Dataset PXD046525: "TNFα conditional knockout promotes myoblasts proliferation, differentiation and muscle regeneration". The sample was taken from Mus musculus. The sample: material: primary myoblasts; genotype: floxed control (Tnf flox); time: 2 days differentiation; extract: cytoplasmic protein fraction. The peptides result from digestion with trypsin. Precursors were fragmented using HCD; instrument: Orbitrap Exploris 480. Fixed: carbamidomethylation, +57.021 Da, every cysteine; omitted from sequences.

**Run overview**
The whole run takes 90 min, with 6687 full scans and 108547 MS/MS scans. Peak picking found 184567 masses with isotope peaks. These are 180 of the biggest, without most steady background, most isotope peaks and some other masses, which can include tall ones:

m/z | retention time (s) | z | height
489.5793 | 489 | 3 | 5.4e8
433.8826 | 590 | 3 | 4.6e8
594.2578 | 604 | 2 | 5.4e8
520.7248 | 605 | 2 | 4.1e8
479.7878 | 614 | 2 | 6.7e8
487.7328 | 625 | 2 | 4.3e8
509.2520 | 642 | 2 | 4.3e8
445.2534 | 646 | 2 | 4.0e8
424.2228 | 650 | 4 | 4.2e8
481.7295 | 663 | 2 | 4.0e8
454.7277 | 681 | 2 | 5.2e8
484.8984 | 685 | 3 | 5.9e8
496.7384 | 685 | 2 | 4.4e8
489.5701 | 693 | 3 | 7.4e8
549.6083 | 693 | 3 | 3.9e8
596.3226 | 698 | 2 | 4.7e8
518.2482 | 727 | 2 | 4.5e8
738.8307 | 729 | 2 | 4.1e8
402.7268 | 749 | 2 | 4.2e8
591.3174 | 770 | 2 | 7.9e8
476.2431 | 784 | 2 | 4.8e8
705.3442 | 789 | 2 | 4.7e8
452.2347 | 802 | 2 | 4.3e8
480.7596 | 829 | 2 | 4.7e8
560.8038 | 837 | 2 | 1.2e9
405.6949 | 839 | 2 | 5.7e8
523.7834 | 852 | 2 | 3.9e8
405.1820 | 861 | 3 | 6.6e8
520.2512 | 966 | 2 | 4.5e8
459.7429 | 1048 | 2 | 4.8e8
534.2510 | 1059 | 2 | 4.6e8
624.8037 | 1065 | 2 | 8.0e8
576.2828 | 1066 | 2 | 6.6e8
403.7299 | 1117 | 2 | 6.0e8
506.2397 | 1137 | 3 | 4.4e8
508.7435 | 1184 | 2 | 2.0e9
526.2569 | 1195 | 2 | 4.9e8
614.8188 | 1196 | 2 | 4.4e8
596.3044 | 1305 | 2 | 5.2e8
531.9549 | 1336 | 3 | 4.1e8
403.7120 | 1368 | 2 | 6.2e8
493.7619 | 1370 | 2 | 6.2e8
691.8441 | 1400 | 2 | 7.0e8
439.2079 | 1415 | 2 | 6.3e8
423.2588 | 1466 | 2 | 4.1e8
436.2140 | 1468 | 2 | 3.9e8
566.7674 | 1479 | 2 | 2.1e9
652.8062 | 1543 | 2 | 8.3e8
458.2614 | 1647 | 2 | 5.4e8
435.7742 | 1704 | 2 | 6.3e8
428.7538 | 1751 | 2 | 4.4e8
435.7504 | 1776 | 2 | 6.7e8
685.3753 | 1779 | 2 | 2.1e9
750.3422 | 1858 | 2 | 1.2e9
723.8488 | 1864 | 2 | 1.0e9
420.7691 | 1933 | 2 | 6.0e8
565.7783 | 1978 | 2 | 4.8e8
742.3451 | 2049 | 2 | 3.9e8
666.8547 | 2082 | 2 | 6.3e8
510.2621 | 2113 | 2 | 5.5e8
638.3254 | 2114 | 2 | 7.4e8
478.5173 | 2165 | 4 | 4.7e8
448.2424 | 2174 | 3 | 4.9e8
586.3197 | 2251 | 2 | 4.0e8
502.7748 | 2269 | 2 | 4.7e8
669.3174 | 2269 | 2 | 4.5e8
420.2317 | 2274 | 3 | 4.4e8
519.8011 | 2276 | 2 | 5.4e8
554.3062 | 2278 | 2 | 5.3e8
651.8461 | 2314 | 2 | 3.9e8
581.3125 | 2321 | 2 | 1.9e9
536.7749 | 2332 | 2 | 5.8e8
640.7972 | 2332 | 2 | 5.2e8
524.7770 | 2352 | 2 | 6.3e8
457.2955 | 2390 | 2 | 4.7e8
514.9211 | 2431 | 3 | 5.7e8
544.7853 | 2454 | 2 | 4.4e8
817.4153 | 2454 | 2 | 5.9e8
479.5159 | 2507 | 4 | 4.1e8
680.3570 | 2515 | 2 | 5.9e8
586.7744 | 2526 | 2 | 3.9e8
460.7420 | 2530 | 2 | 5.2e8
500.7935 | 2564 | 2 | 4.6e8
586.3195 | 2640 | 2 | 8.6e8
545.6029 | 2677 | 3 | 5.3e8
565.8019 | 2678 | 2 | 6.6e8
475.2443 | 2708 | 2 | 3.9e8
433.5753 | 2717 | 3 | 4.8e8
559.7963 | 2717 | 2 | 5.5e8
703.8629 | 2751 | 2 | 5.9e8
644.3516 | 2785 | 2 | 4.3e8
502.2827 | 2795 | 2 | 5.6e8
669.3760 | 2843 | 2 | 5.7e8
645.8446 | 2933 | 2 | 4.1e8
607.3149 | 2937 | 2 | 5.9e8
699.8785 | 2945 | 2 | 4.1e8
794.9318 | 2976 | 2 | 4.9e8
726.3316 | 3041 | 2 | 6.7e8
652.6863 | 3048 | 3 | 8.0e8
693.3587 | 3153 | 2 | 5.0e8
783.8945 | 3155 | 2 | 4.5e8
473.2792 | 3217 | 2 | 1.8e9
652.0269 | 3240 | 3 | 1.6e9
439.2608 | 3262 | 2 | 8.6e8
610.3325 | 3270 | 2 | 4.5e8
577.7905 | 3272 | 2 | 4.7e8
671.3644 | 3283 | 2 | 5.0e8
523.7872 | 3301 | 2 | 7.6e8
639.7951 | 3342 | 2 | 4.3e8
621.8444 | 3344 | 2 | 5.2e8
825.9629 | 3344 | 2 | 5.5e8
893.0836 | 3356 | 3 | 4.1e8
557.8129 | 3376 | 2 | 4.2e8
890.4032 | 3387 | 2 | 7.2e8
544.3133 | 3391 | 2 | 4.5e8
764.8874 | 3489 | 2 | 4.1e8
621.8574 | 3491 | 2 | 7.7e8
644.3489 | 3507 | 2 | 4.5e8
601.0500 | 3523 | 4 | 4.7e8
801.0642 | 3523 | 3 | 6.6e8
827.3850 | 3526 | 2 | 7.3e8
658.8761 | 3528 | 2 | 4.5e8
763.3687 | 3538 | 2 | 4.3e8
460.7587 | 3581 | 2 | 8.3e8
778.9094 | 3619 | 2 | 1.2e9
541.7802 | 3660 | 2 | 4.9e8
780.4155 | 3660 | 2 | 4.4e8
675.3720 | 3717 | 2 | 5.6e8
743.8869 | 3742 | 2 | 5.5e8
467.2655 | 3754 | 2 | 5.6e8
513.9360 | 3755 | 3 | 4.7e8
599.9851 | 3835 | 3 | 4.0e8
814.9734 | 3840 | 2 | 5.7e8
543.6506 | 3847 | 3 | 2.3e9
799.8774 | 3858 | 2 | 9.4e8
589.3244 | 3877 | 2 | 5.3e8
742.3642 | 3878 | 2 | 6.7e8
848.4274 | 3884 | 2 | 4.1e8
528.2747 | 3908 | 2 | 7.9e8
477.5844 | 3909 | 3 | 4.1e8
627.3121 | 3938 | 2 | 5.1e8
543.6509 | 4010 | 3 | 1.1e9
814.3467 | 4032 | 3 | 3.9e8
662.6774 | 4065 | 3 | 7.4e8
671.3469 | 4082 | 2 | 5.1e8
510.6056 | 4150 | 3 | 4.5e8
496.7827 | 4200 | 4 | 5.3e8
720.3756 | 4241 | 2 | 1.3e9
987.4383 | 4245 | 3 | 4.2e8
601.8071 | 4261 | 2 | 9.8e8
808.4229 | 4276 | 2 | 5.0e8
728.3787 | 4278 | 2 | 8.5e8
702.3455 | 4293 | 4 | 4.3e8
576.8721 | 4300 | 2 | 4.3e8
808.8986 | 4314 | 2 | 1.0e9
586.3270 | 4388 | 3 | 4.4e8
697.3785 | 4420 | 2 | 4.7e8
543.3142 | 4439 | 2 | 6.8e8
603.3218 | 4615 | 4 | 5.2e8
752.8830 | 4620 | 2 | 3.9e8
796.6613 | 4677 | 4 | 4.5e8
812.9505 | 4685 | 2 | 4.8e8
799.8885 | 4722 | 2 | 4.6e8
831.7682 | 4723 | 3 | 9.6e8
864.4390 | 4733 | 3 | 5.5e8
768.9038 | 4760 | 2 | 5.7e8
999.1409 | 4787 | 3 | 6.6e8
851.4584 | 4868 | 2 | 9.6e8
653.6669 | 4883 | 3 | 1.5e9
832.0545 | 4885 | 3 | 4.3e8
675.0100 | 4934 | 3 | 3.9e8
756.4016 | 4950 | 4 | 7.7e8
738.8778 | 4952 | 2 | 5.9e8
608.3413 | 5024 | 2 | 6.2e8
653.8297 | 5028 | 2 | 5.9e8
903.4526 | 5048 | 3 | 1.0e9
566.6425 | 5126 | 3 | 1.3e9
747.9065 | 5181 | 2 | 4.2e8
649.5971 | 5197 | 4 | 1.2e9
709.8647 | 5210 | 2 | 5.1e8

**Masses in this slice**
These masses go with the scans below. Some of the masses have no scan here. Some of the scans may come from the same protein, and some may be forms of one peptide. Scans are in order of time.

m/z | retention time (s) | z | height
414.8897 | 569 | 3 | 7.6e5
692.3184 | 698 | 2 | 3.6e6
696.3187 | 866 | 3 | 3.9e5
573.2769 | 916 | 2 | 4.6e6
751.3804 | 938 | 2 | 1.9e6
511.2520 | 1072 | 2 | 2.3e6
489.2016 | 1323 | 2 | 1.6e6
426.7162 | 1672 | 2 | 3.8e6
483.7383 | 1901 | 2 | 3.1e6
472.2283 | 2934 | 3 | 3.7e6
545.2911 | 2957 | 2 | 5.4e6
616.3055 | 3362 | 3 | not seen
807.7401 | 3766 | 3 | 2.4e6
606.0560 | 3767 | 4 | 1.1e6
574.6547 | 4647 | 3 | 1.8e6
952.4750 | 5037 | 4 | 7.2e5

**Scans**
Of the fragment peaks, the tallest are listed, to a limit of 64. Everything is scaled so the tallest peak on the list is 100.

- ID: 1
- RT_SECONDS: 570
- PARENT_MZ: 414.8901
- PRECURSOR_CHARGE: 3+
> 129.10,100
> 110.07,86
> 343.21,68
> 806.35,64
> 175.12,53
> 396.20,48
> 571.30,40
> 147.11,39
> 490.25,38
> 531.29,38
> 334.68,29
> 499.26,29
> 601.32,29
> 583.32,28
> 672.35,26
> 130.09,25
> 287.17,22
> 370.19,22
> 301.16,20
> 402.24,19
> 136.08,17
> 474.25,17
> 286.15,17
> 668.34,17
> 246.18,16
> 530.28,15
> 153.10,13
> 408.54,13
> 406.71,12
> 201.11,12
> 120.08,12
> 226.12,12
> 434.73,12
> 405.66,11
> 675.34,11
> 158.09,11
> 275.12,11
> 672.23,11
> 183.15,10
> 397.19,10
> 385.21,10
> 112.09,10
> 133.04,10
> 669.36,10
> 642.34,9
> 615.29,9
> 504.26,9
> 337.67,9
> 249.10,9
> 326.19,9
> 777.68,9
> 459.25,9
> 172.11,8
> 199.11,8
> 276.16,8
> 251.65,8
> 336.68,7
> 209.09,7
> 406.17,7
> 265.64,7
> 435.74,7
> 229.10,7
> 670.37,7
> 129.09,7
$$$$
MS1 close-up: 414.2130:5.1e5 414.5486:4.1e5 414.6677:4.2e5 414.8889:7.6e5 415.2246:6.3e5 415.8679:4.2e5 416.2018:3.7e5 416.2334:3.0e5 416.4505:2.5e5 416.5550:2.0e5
Top candidate: ALHHAAAPMPAR, probability 99%
What each peak is: 110.07 immonium H, 343.21 y3+, 175.12 y1+, 571.30 y5+, 490.25 b10-H2O++, 499.26 b10++, 601.32 b6+, 672.35 b7+, 301.16 b6++, 474.25 y4+, 286.15 y5++, 530.28 b5+, 158.09 y1-NH3+, 397.19 internal APMP, 385.21 b8++, 112.09 immonium R-NH3, 642.34 y6+, 326.19 y3-NH3+, 459.25 b4+, 172.11 y3++, 336.68 b7++, 265.64 b5++

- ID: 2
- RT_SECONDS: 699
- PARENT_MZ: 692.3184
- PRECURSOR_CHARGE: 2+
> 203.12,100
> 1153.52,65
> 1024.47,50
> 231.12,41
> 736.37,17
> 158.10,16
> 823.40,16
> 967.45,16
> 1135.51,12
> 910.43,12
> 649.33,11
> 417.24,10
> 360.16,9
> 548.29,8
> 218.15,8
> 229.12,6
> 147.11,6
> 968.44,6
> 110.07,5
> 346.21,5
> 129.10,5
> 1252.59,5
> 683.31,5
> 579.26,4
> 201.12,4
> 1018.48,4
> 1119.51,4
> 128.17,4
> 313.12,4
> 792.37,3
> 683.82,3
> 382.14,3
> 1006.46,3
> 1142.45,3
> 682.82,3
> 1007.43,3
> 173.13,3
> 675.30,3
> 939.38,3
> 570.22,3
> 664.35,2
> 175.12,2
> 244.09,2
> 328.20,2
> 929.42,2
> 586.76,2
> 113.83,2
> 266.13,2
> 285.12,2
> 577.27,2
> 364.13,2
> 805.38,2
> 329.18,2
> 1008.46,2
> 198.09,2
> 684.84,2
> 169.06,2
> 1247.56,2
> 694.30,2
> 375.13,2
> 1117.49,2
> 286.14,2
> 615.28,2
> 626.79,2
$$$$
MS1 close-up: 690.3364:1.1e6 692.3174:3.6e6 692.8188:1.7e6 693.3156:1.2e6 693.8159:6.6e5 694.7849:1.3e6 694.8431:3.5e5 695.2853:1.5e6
Top candidate: MVEGGSSSTMAQAK, probability 99%
What each peak is: 203.12 a2+, 1153.52 y12+, 1024.47 y11+, 231.12 b2+, 736.37 y7+, 823.40 y8+, 967.45 y10+, 1135.51 y12-H2O+, 910.43 y9+, 649.33 y6+, 417.24 y4+, 360.16 b3+, 548.29 y5+, 218.15 y2+, 229.12 internal VE, 147.11 y1+, 346.21 y3+, 129.10 y1-H2O+, 1252.59 y13+, 683.31 precursor-H2O++, 201.12 y2-NH3+, 1006.46 y11-H2O+, 244.09 internal EGG, 328.20 y3-H2O+, 805.38 y8-H2O+, 329.18 y3-NH3+, 286.14 internal VEG, 626.79 y13++

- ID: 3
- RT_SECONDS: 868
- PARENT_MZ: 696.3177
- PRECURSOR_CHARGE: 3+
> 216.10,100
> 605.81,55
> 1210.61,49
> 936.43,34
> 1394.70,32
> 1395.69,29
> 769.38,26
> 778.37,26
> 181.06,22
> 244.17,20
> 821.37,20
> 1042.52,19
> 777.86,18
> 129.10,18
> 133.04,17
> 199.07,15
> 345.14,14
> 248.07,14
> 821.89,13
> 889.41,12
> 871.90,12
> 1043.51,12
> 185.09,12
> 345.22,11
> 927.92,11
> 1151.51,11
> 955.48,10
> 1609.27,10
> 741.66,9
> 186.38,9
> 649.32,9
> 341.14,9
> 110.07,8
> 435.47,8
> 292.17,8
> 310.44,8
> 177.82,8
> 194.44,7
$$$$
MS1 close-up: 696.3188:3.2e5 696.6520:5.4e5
Top candidate: SQETSCPSPASSVASHETPK, probability 99%
What each peak is: 216.10 b2+, 605.81 y12++, 1210.61 y12+, 936.43 y18++, 1394.70 y14+, 769.38 y7+, 778.37 y15++ isotope, 244.17 y2+, 821.37 y16++, 1042.52 y10+, 777.86 y15++, 129.10 y1-H2O+, 133.04 immonium C(cam), 199.07 b2-NH3+, 345.14 b3+, 248.07 internal SC, 871.90 y17++, 185.09 internal PS, 345.22 y3+, 927.92 y18-NH3++, 955.48 y9+, 649.32 y13++, 110.07 immonium H

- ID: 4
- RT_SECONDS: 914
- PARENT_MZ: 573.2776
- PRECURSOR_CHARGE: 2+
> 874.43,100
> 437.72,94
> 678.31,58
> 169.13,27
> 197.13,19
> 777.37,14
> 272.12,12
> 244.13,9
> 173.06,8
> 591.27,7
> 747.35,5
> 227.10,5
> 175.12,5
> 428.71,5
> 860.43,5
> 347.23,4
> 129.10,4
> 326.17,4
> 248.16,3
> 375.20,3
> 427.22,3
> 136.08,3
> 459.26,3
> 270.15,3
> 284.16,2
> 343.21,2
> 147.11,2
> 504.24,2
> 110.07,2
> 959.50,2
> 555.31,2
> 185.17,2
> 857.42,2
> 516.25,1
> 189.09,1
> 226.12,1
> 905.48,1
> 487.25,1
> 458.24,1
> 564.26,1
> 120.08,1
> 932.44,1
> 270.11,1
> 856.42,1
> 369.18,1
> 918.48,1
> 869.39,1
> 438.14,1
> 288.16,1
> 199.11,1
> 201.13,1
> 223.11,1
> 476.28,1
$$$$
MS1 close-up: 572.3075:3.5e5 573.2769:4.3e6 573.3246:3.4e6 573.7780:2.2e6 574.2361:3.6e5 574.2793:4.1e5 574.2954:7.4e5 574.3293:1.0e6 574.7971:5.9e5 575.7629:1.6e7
Top candidate: DGVPVSSEAER, probability 99%
What each peak is: 874.43 y8+, 437.72 y8++, 678.31 y6+, 169.13 internal VP-CO, 197.13 internal VP, 777.37 y7+, 272.12 b3+, 244.13 a3+, 173.06 b2+, 591.27 y5+, 175.12 y1+, 428.71 y8-H2O++, 375.20 y3+, 504.24 y4+, 487.25 y9++, 856.42 y8-H2O+, 369.18 b4+

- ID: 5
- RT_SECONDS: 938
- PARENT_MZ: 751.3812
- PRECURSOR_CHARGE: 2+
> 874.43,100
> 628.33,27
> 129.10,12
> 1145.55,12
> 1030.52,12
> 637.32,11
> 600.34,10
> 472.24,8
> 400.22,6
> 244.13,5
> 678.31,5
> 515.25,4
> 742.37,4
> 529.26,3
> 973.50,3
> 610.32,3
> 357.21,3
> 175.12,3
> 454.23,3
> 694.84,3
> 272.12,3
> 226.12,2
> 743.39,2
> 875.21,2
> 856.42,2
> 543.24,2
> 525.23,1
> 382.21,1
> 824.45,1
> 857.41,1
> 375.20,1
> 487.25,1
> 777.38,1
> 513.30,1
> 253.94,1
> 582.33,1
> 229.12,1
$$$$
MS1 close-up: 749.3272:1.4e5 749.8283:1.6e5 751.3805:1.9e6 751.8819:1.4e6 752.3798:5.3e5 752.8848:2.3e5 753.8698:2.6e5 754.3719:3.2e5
Compared with scan 4, this peptide measures about 356.21 Da heavier. Shared peaks include that scan's y1+, y3+, y6+, y7+, y8+ and y9++. Moved by the same mass: scan 4's b2+ to 529.26 (b5+ here), b3+ to 628.33 (b6+ here).
Top candidate: LDKDGVPVSSEAER, probability 99%
What each peak is: 874.43 y8+, 628.33 b6+, 1145.55 y11+, 1030.52 y10+, 637.32 y12++, 600.34 a6+, 472.24 b4+, 400.22 internal KDGV, 244.13 internal DK, 678.31 y6+, 742.37 precursor-H2O++, 529.26 b5+, 973.50 y9+, 610.32 b6-H2O+, 357.21 b3+, 175.12 y1+, 454.23 b4-H2O+, 694.84 y13++, 272.12 internal DGV, 856.42 y8-H2O+, 824.45 b8+, 857.41 y8-NH3+, 375.20 y3+, 487.25 y9++, 777.38 y7+, 229.12 b2+

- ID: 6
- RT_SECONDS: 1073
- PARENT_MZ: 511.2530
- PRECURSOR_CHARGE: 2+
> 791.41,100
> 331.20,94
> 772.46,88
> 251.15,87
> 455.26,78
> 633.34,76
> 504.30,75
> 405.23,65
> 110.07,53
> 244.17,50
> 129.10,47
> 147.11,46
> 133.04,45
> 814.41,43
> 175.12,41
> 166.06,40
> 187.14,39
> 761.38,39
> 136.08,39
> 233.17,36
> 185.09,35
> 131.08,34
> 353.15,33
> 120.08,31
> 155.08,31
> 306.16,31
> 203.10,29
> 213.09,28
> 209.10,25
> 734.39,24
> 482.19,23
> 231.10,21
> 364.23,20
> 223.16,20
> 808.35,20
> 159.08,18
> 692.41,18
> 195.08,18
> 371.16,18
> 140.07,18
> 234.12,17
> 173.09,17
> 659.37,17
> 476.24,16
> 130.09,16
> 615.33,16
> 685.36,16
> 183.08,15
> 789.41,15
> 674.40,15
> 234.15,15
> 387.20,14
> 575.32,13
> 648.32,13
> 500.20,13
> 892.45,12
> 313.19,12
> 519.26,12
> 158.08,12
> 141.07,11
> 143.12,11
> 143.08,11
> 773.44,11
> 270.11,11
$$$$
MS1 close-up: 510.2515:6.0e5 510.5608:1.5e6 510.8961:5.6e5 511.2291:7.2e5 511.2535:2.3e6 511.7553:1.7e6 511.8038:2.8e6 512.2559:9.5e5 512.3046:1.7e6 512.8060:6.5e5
Top candidate: ETGTEVVMR, probability 99%
What each peak is: 791.41 y7+, 633.34 y5+, 504.30 y4+, 405.23 y3+, 175.12 y1+, 306.16 y2+, 203.10 a2+, 213.09 b2-H2O+, 734.39 y6+, 231.10 b2+, 371.16 b4-H2O+, 615.33 y5-H2O+, 387.20 y7-H2O++, 500.20 b5-H2O+, 892.45 y8+, 270.11 b3-H2O+
Probably mixed in: LHLQTVPSK [z=2] - 147.11 y1+, 251.15 b2+, 331.20 y3+, 364.23 b3+, 659.37 y6+, 772.46 y7+

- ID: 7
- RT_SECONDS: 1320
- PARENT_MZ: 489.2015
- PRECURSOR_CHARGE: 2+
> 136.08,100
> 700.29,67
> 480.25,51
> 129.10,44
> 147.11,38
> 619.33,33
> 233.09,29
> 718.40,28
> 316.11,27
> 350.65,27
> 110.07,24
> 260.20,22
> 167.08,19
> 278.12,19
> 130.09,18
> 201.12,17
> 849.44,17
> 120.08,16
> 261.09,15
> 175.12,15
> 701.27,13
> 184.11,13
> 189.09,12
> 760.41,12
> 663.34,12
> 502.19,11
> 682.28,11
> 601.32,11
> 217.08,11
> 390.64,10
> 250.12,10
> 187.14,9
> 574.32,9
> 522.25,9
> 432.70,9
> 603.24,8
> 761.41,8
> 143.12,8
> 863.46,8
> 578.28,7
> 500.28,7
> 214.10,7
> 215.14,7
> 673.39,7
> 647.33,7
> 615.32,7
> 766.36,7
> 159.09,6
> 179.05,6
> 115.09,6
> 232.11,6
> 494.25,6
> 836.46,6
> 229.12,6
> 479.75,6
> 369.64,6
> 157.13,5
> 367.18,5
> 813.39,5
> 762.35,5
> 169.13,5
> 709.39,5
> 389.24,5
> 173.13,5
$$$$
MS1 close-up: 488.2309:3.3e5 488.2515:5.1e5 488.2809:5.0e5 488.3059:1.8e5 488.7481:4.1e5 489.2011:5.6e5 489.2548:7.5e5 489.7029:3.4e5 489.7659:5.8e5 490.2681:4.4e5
Top candidate: YNPTWHC, probability 98%
What each peak is: 136.08 immonium Y, 700.29 y5+, 316.11 y2+, 350.65 y5++, 110.07 immonium H, 278.12 b2+, 261.09 b2-NH3+, 502.19 y3+, 682.28 y5-H2O+, 250.12 a2+, 522.25 internal PTWH, 603.24 y4+, 159.09 immonium W, 179.05 y1+

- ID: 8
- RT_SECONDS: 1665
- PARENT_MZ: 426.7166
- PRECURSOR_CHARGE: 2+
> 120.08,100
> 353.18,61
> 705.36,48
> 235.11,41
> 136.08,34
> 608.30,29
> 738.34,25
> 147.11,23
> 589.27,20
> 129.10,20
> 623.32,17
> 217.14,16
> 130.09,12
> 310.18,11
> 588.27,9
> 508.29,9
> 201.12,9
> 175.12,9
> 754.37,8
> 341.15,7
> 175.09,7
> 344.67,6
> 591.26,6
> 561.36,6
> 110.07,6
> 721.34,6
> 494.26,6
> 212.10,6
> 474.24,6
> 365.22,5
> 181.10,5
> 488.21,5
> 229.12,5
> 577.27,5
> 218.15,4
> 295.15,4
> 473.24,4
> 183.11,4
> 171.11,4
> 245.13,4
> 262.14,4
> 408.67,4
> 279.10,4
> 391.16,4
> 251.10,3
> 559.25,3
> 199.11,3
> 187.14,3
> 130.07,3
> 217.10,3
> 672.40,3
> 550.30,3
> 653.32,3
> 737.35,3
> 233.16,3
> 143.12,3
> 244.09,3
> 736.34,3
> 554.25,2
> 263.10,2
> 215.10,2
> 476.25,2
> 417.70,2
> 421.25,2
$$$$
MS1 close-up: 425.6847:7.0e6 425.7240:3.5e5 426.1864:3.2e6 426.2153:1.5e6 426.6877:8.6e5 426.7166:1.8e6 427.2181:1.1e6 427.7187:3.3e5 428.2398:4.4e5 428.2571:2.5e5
Top candidate: FPNEFAK, probability 99%
What each peak is: 120.08 immonium F, 353.18 y6++, 705.36 y6+, 608.30 y5+, 147.11 y1+, 129.10 y1-H2O+, 217.14 a2+, 130.09 y1-NH3+, 201.12 y2-NH3+, 341.15 internal PNE, 344.67 y6-NH3++, 494.26 y4+, 212.10 internal PN, 365.22 y3+, 488.21 b4+, 218.15 y2+, 245.13 b2+, 391.16 internal NEF, 559.25 internal PNEFA, 244.09 internal NE, 476.25 y4-H2O+

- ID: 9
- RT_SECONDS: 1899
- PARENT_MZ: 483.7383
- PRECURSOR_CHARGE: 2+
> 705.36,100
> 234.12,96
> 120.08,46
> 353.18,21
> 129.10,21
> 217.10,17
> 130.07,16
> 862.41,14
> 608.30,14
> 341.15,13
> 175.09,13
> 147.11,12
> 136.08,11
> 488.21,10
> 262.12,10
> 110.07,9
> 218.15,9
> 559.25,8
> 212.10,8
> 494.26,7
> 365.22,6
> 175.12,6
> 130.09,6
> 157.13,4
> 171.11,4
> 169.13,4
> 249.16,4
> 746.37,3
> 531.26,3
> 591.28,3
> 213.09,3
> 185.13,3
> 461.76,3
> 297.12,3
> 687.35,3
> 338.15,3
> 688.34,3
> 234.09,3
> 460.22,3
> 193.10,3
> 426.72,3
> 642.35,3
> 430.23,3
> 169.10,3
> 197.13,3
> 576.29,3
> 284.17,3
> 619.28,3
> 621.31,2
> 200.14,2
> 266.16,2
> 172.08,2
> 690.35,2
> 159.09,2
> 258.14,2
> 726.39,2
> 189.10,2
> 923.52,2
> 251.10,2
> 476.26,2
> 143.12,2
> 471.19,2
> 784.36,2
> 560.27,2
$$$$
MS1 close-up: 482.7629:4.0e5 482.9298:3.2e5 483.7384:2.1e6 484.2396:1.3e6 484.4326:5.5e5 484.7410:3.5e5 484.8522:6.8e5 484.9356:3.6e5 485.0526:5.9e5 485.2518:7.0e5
Relative to scan 8, this peptide measures about 114.04 Da heavier. The peaks in common include scan 8's y1+, y2+, y3+, y4+, y5+, y6+ and y6++.
Top candidate: NFPNEFAK, probability 99%
What each peak is: 705.36 y6+, 234.12 a2+, 120.08 immonium F, 353.18 y6++, 129.10 y1-H2O+, 608.30 y5+, 341.15 internal PNE, 147.11 y1+, 488.21 internal FPNE, 262.12 b2+, 218.15 y2+, 559.25 internal PNEFA, 212.10 internal PN, 494.26 y4+, 365.22 y3+, 130.09 y1-NH3+, 591.28 y5-NH3+, 687.35 y6-H2O+, 688.34 y6-NH3+, 426.72 y7++, 200.14 y2-H2O+

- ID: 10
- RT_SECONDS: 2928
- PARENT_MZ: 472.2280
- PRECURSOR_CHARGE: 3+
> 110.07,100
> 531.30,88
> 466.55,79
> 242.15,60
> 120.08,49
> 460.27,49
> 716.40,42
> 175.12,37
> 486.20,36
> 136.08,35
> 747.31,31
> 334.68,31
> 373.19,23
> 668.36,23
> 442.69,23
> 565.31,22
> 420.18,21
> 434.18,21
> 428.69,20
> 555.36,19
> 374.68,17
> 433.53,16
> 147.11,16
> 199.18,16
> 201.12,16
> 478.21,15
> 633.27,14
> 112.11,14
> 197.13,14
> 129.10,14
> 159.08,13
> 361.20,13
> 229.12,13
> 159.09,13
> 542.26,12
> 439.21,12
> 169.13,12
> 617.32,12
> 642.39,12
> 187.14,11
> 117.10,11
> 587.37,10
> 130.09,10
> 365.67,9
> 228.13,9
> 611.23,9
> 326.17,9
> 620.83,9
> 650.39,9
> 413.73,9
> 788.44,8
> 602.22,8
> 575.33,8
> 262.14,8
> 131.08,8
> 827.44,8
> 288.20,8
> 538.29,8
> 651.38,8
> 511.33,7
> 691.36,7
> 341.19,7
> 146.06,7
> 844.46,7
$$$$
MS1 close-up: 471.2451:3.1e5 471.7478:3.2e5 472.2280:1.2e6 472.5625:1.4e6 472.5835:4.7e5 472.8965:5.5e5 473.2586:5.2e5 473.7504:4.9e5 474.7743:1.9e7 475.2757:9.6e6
Top candidate: no peptide assigned

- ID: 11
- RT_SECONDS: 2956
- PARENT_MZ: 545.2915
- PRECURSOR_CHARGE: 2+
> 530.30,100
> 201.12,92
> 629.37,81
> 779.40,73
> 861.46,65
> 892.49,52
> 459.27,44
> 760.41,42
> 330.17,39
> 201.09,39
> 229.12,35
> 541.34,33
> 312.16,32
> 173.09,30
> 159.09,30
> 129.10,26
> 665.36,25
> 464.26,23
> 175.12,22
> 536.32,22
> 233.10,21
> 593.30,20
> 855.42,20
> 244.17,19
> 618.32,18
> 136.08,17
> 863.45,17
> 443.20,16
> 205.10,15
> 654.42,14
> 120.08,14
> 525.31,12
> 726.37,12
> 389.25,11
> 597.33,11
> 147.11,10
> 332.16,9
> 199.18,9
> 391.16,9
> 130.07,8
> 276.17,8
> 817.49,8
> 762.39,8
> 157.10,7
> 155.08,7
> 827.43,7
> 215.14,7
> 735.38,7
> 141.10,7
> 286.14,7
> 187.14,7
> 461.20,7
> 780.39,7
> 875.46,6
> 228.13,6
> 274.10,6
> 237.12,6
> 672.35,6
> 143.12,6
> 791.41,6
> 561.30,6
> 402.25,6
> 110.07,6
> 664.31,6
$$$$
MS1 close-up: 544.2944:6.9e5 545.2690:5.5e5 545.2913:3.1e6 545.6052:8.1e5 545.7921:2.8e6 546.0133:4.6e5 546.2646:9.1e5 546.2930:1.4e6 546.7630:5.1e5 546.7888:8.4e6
Top candidate: DITMVAGGLGR, probability 99%
What each peak is: 530.30 y6+, 201.12 a2+, 629.37 y7+, 861.46 y9+, 459.27 y5+, 760.41 y8+, 330.17 b3+, 229.12 b2+, 312.16 b3-H2O+, 175.12 y1+, 233.10 internal TM, 443.20 b4-H2O+, 205.10 internal TM-CO, 332.16 internal TMV, 215.14 internal IT, 187.14 internal IT-CO, 461.20 b4+, 228.13 internal VAG, 402.25 y4+
Probably mixed in: RLPTEEEWEFAAR [z=3] - 464.26 y4+, 593.30 y5+, 597.33 b5+, 855.42 b7+

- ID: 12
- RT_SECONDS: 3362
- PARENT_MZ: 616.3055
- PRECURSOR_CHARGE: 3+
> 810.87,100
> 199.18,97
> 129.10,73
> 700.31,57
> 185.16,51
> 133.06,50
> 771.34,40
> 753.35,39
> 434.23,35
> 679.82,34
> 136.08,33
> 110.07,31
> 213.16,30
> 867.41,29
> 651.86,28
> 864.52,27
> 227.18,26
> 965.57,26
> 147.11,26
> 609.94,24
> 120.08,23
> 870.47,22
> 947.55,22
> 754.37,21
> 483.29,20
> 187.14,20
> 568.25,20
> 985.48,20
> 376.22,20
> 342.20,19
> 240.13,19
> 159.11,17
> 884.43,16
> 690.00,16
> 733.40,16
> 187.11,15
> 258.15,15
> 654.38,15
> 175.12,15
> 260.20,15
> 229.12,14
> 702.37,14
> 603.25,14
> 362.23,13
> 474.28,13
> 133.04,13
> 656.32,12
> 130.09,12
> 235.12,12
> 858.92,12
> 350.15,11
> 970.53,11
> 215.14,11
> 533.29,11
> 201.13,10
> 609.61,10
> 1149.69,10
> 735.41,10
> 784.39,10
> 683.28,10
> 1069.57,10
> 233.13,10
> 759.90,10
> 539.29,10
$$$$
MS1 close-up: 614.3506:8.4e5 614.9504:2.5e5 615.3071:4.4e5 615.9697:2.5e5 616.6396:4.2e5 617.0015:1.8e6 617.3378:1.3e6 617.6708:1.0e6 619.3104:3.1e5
Top candidate: LLDFCEAQHSLVSAEK, probability 99%
What each peak is: 810.87 y14++, 199.18 a2+, 129.10 y1-H2O+, 753.35 y13++, 434.23 y4+, 679.82 y12++, 110.07 immonium H, 867.41 y15++, 227.18 b2+, 147.11 y1+, 120.08 immonium F, 870.47 y8+, 342.20 b3+, 733.40 y7+, 258.15 y2-H2O+, 133.04 immonium C(cam), 130.09 y1-NH3+, 533.29 y5+, 1069.57 y10+

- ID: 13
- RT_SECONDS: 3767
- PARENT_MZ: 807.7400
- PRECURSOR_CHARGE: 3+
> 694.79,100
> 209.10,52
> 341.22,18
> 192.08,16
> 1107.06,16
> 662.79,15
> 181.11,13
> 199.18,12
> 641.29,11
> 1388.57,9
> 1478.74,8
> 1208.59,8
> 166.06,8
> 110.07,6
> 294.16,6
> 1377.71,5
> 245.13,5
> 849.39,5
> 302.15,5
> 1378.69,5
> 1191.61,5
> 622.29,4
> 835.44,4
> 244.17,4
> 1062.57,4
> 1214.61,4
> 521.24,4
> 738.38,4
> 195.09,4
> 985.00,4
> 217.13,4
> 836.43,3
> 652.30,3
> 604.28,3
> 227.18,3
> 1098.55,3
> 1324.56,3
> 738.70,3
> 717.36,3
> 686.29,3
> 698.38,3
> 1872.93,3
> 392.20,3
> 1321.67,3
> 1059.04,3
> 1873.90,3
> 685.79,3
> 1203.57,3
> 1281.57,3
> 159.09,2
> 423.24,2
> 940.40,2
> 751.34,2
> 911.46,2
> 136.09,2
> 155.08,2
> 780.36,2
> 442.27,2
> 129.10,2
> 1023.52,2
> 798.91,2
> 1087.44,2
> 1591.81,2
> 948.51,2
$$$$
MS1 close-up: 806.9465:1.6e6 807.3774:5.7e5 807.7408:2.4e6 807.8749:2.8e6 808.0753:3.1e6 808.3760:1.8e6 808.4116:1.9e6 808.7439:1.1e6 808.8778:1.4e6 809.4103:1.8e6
Top candidate: AHPFFETITWENLHQQTPPK, probability 99%
What each peak is: 209.10 b2+, 341.22 y3+, 1107.06 y18++, 181.11 a2+, 1478.74 y12+, 110.07 immonium H, 1377.71 y11+, 1191.61 y10+, 622.29 internal PFFET, 835.44 y7+, 244.17 y2+, 1062.57 y9+, 521.24 internal PFFE, 985.00 y16++, 1098.55 y18-NH3++, 698.38 y6+, 159.09 immonium W, 911.46 y15++, 442.27 y4+, 129.10 y1-H2O+, 1591.81 y13+, 948.51 y8+
Probably mixed in: IIPGFM[Oxidation]CQGGDFTR [z=2] - 227.18 b2+, 423.24 y3+, 652.30 y6+, 780.36 y7+, 940.40 y8+, 1087.44 y9+, 1388.57 y12+

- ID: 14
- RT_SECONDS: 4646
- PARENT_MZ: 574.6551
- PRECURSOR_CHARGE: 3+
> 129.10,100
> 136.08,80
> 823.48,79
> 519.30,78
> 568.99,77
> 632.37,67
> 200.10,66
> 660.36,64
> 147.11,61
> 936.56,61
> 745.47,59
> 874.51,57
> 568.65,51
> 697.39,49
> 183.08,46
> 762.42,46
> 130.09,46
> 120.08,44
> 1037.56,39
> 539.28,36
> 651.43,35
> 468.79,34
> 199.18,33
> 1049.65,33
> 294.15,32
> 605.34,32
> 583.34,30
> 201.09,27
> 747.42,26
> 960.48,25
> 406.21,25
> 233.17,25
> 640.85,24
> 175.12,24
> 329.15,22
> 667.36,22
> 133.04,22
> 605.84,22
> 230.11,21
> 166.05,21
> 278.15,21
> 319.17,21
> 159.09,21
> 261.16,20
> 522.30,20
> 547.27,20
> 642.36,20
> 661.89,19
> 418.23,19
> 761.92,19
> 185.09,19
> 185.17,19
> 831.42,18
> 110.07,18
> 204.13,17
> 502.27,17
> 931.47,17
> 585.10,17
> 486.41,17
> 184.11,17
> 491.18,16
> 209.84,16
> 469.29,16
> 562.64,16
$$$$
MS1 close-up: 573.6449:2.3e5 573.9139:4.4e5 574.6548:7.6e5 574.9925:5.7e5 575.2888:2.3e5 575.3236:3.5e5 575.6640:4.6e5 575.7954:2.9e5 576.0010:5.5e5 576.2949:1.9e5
Top candidate: AQEALCIIGDHLLLR, probability 90%
What each peak is: 823.48 y7+, 568.99 precursor-H2O+++ isotope, 200.10 b2+, 936.56 y8+, 568.65 precursor-H2O+++, 183.08 b2-NH3+, 651.43 y5+, 468.79 y8++, 1049.65 y9+, 605.34 y10++, 175.12 y1+, 329.15 b3+, 133.04 immonium C(cam), 661.89 y11++, 761.92 y13++, 110.07 immonium H
Probably mixed in: QTVLDKYELLLQMK [z=3] - 147.11 y1+, 230.11 b2+, 278.15 y2+, 406.21 y3+, 745.47 y6+, 874.51 y7+, 1037.56 y8+

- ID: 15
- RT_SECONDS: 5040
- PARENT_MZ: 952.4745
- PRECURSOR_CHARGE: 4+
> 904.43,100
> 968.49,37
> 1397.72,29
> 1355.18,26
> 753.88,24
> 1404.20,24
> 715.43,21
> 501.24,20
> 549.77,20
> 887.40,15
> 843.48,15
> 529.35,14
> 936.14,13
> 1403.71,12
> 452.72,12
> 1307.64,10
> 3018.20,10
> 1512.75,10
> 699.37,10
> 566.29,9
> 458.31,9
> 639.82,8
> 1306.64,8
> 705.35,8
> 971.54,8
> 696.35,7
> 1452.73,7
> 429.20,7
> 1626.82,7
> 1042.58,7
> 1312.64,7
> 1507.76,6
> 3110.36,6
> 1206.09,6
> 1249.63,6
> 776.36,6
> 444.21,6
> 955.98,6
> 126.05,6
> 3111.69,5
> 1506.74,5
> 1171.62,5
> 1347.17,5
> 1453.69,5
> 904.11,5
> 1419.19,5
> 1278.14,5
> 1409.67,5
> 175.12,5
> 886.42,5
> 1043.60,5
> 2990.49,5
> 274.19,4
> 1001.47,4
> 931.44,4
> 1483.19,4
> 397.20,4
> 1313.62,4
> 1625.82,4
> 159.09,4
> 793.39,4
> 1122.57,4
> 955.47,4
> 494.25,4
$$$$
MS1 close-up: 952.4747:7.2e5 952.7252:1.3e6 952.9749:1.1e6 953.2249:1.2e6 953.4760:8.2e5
Top candidate: GPNQHELQPPPGGPGTFSVHFLDPEEAQQWAALVR, probability 99%
What each peak is: 904.43 b8+, 968.49 y27+++, 1397.72 y12+, 1355.18 y25++, 1404.20 y26++ isotope, 715.43 y6+, 501.24 b9++, 549.77 b10++, 887.40 b8-NH3+, 843.48 y7+, 529.35 y5+, 936.14 y26+++, 1403.71 y26++, 452.72 b8++, 1512.75 y13+, 699.37 y12++, 458.31 y4+, 1306.64 y24++, 971.54 y8+, 1626.82 y14+ isotope, 1042.58 y9+, 1507.76 y28-NH3++, 1249.63 y22++, 776.36 b7+, 444.21 b8-NH3++, 955.98 y16++ isotope, 1171.62 y10+, 1278.14 y23++, 1409.67 b27-H2O++, 175.12 y1+, 886.42 b8-H2O+, 274.19 y2+, 1001.47 b9+, 1625.82 y14+, 159.09 immonium W, 955.47 y16++

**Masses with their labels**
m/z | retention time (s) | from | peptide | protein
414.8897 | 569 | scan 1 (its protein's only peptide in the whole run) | ALHHAAAPMPAR | Tp53inp2 (rests on one peptide)
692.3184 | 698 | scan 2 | MVEGGSSSTMAQAK | Urod
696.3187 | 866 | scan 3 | SQETSCPSPASSVASHETPK | Synrg
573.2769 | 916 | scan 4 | DGVPVSSEAER | Ergic3
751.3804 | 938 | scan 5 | LDKDGVPVSSEAER | Ergic3
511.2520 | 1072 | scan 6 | ETGTEVVMR | Mtres1
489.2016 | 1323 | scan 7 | YNPTWHC | Dynll1 (or a close relative)
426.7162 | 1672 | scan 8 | FPNEFAK | Denr
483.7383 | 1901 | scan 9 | NFPNEFAK | Denr
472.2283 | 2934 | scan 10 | unknown | -
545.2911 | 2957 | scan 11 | DITMVAGGLGR | Atp6ap1
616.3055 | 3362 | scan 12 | LLDFCEAQHSLVSAEK | Helz2
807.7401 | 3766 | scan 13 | AHPFFETITWENLHQQTPPK | Pdpk1
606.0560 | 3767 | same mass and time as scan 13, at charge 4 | AHPFFETITWENLHQQTPPK | Pdpk1
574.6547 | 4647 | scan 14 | AQEALCIIGDHLLLR | Helz2
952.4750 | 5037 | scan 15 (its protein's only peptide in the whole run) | GPNQHELQPPPGGPGTFSVHFLDPEEAQQWAALVR | Sharpin (rests on one peptide)

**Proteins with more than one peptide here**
- Scans 4 and 5: 2 peptides of Endoplasmic reticulum-Golgi intermediate compartment protein 3 (Ergic3, Q9CQE7). These scans cover residues 108-121 of its 383 residues.
- Scans 8 and 9: 2 peptides of Density-regulated protein (Denr, Q9CQJ6). These scans cover residues 60-67 of its 198 residues.
- Scans 12 and 14: 2 peptides of 3'-5' exoribonuclease HELZ2 (Helz2, E9QAM5). These scans cover residues 2899-2913 and 2921-2936 of its 2947 residues.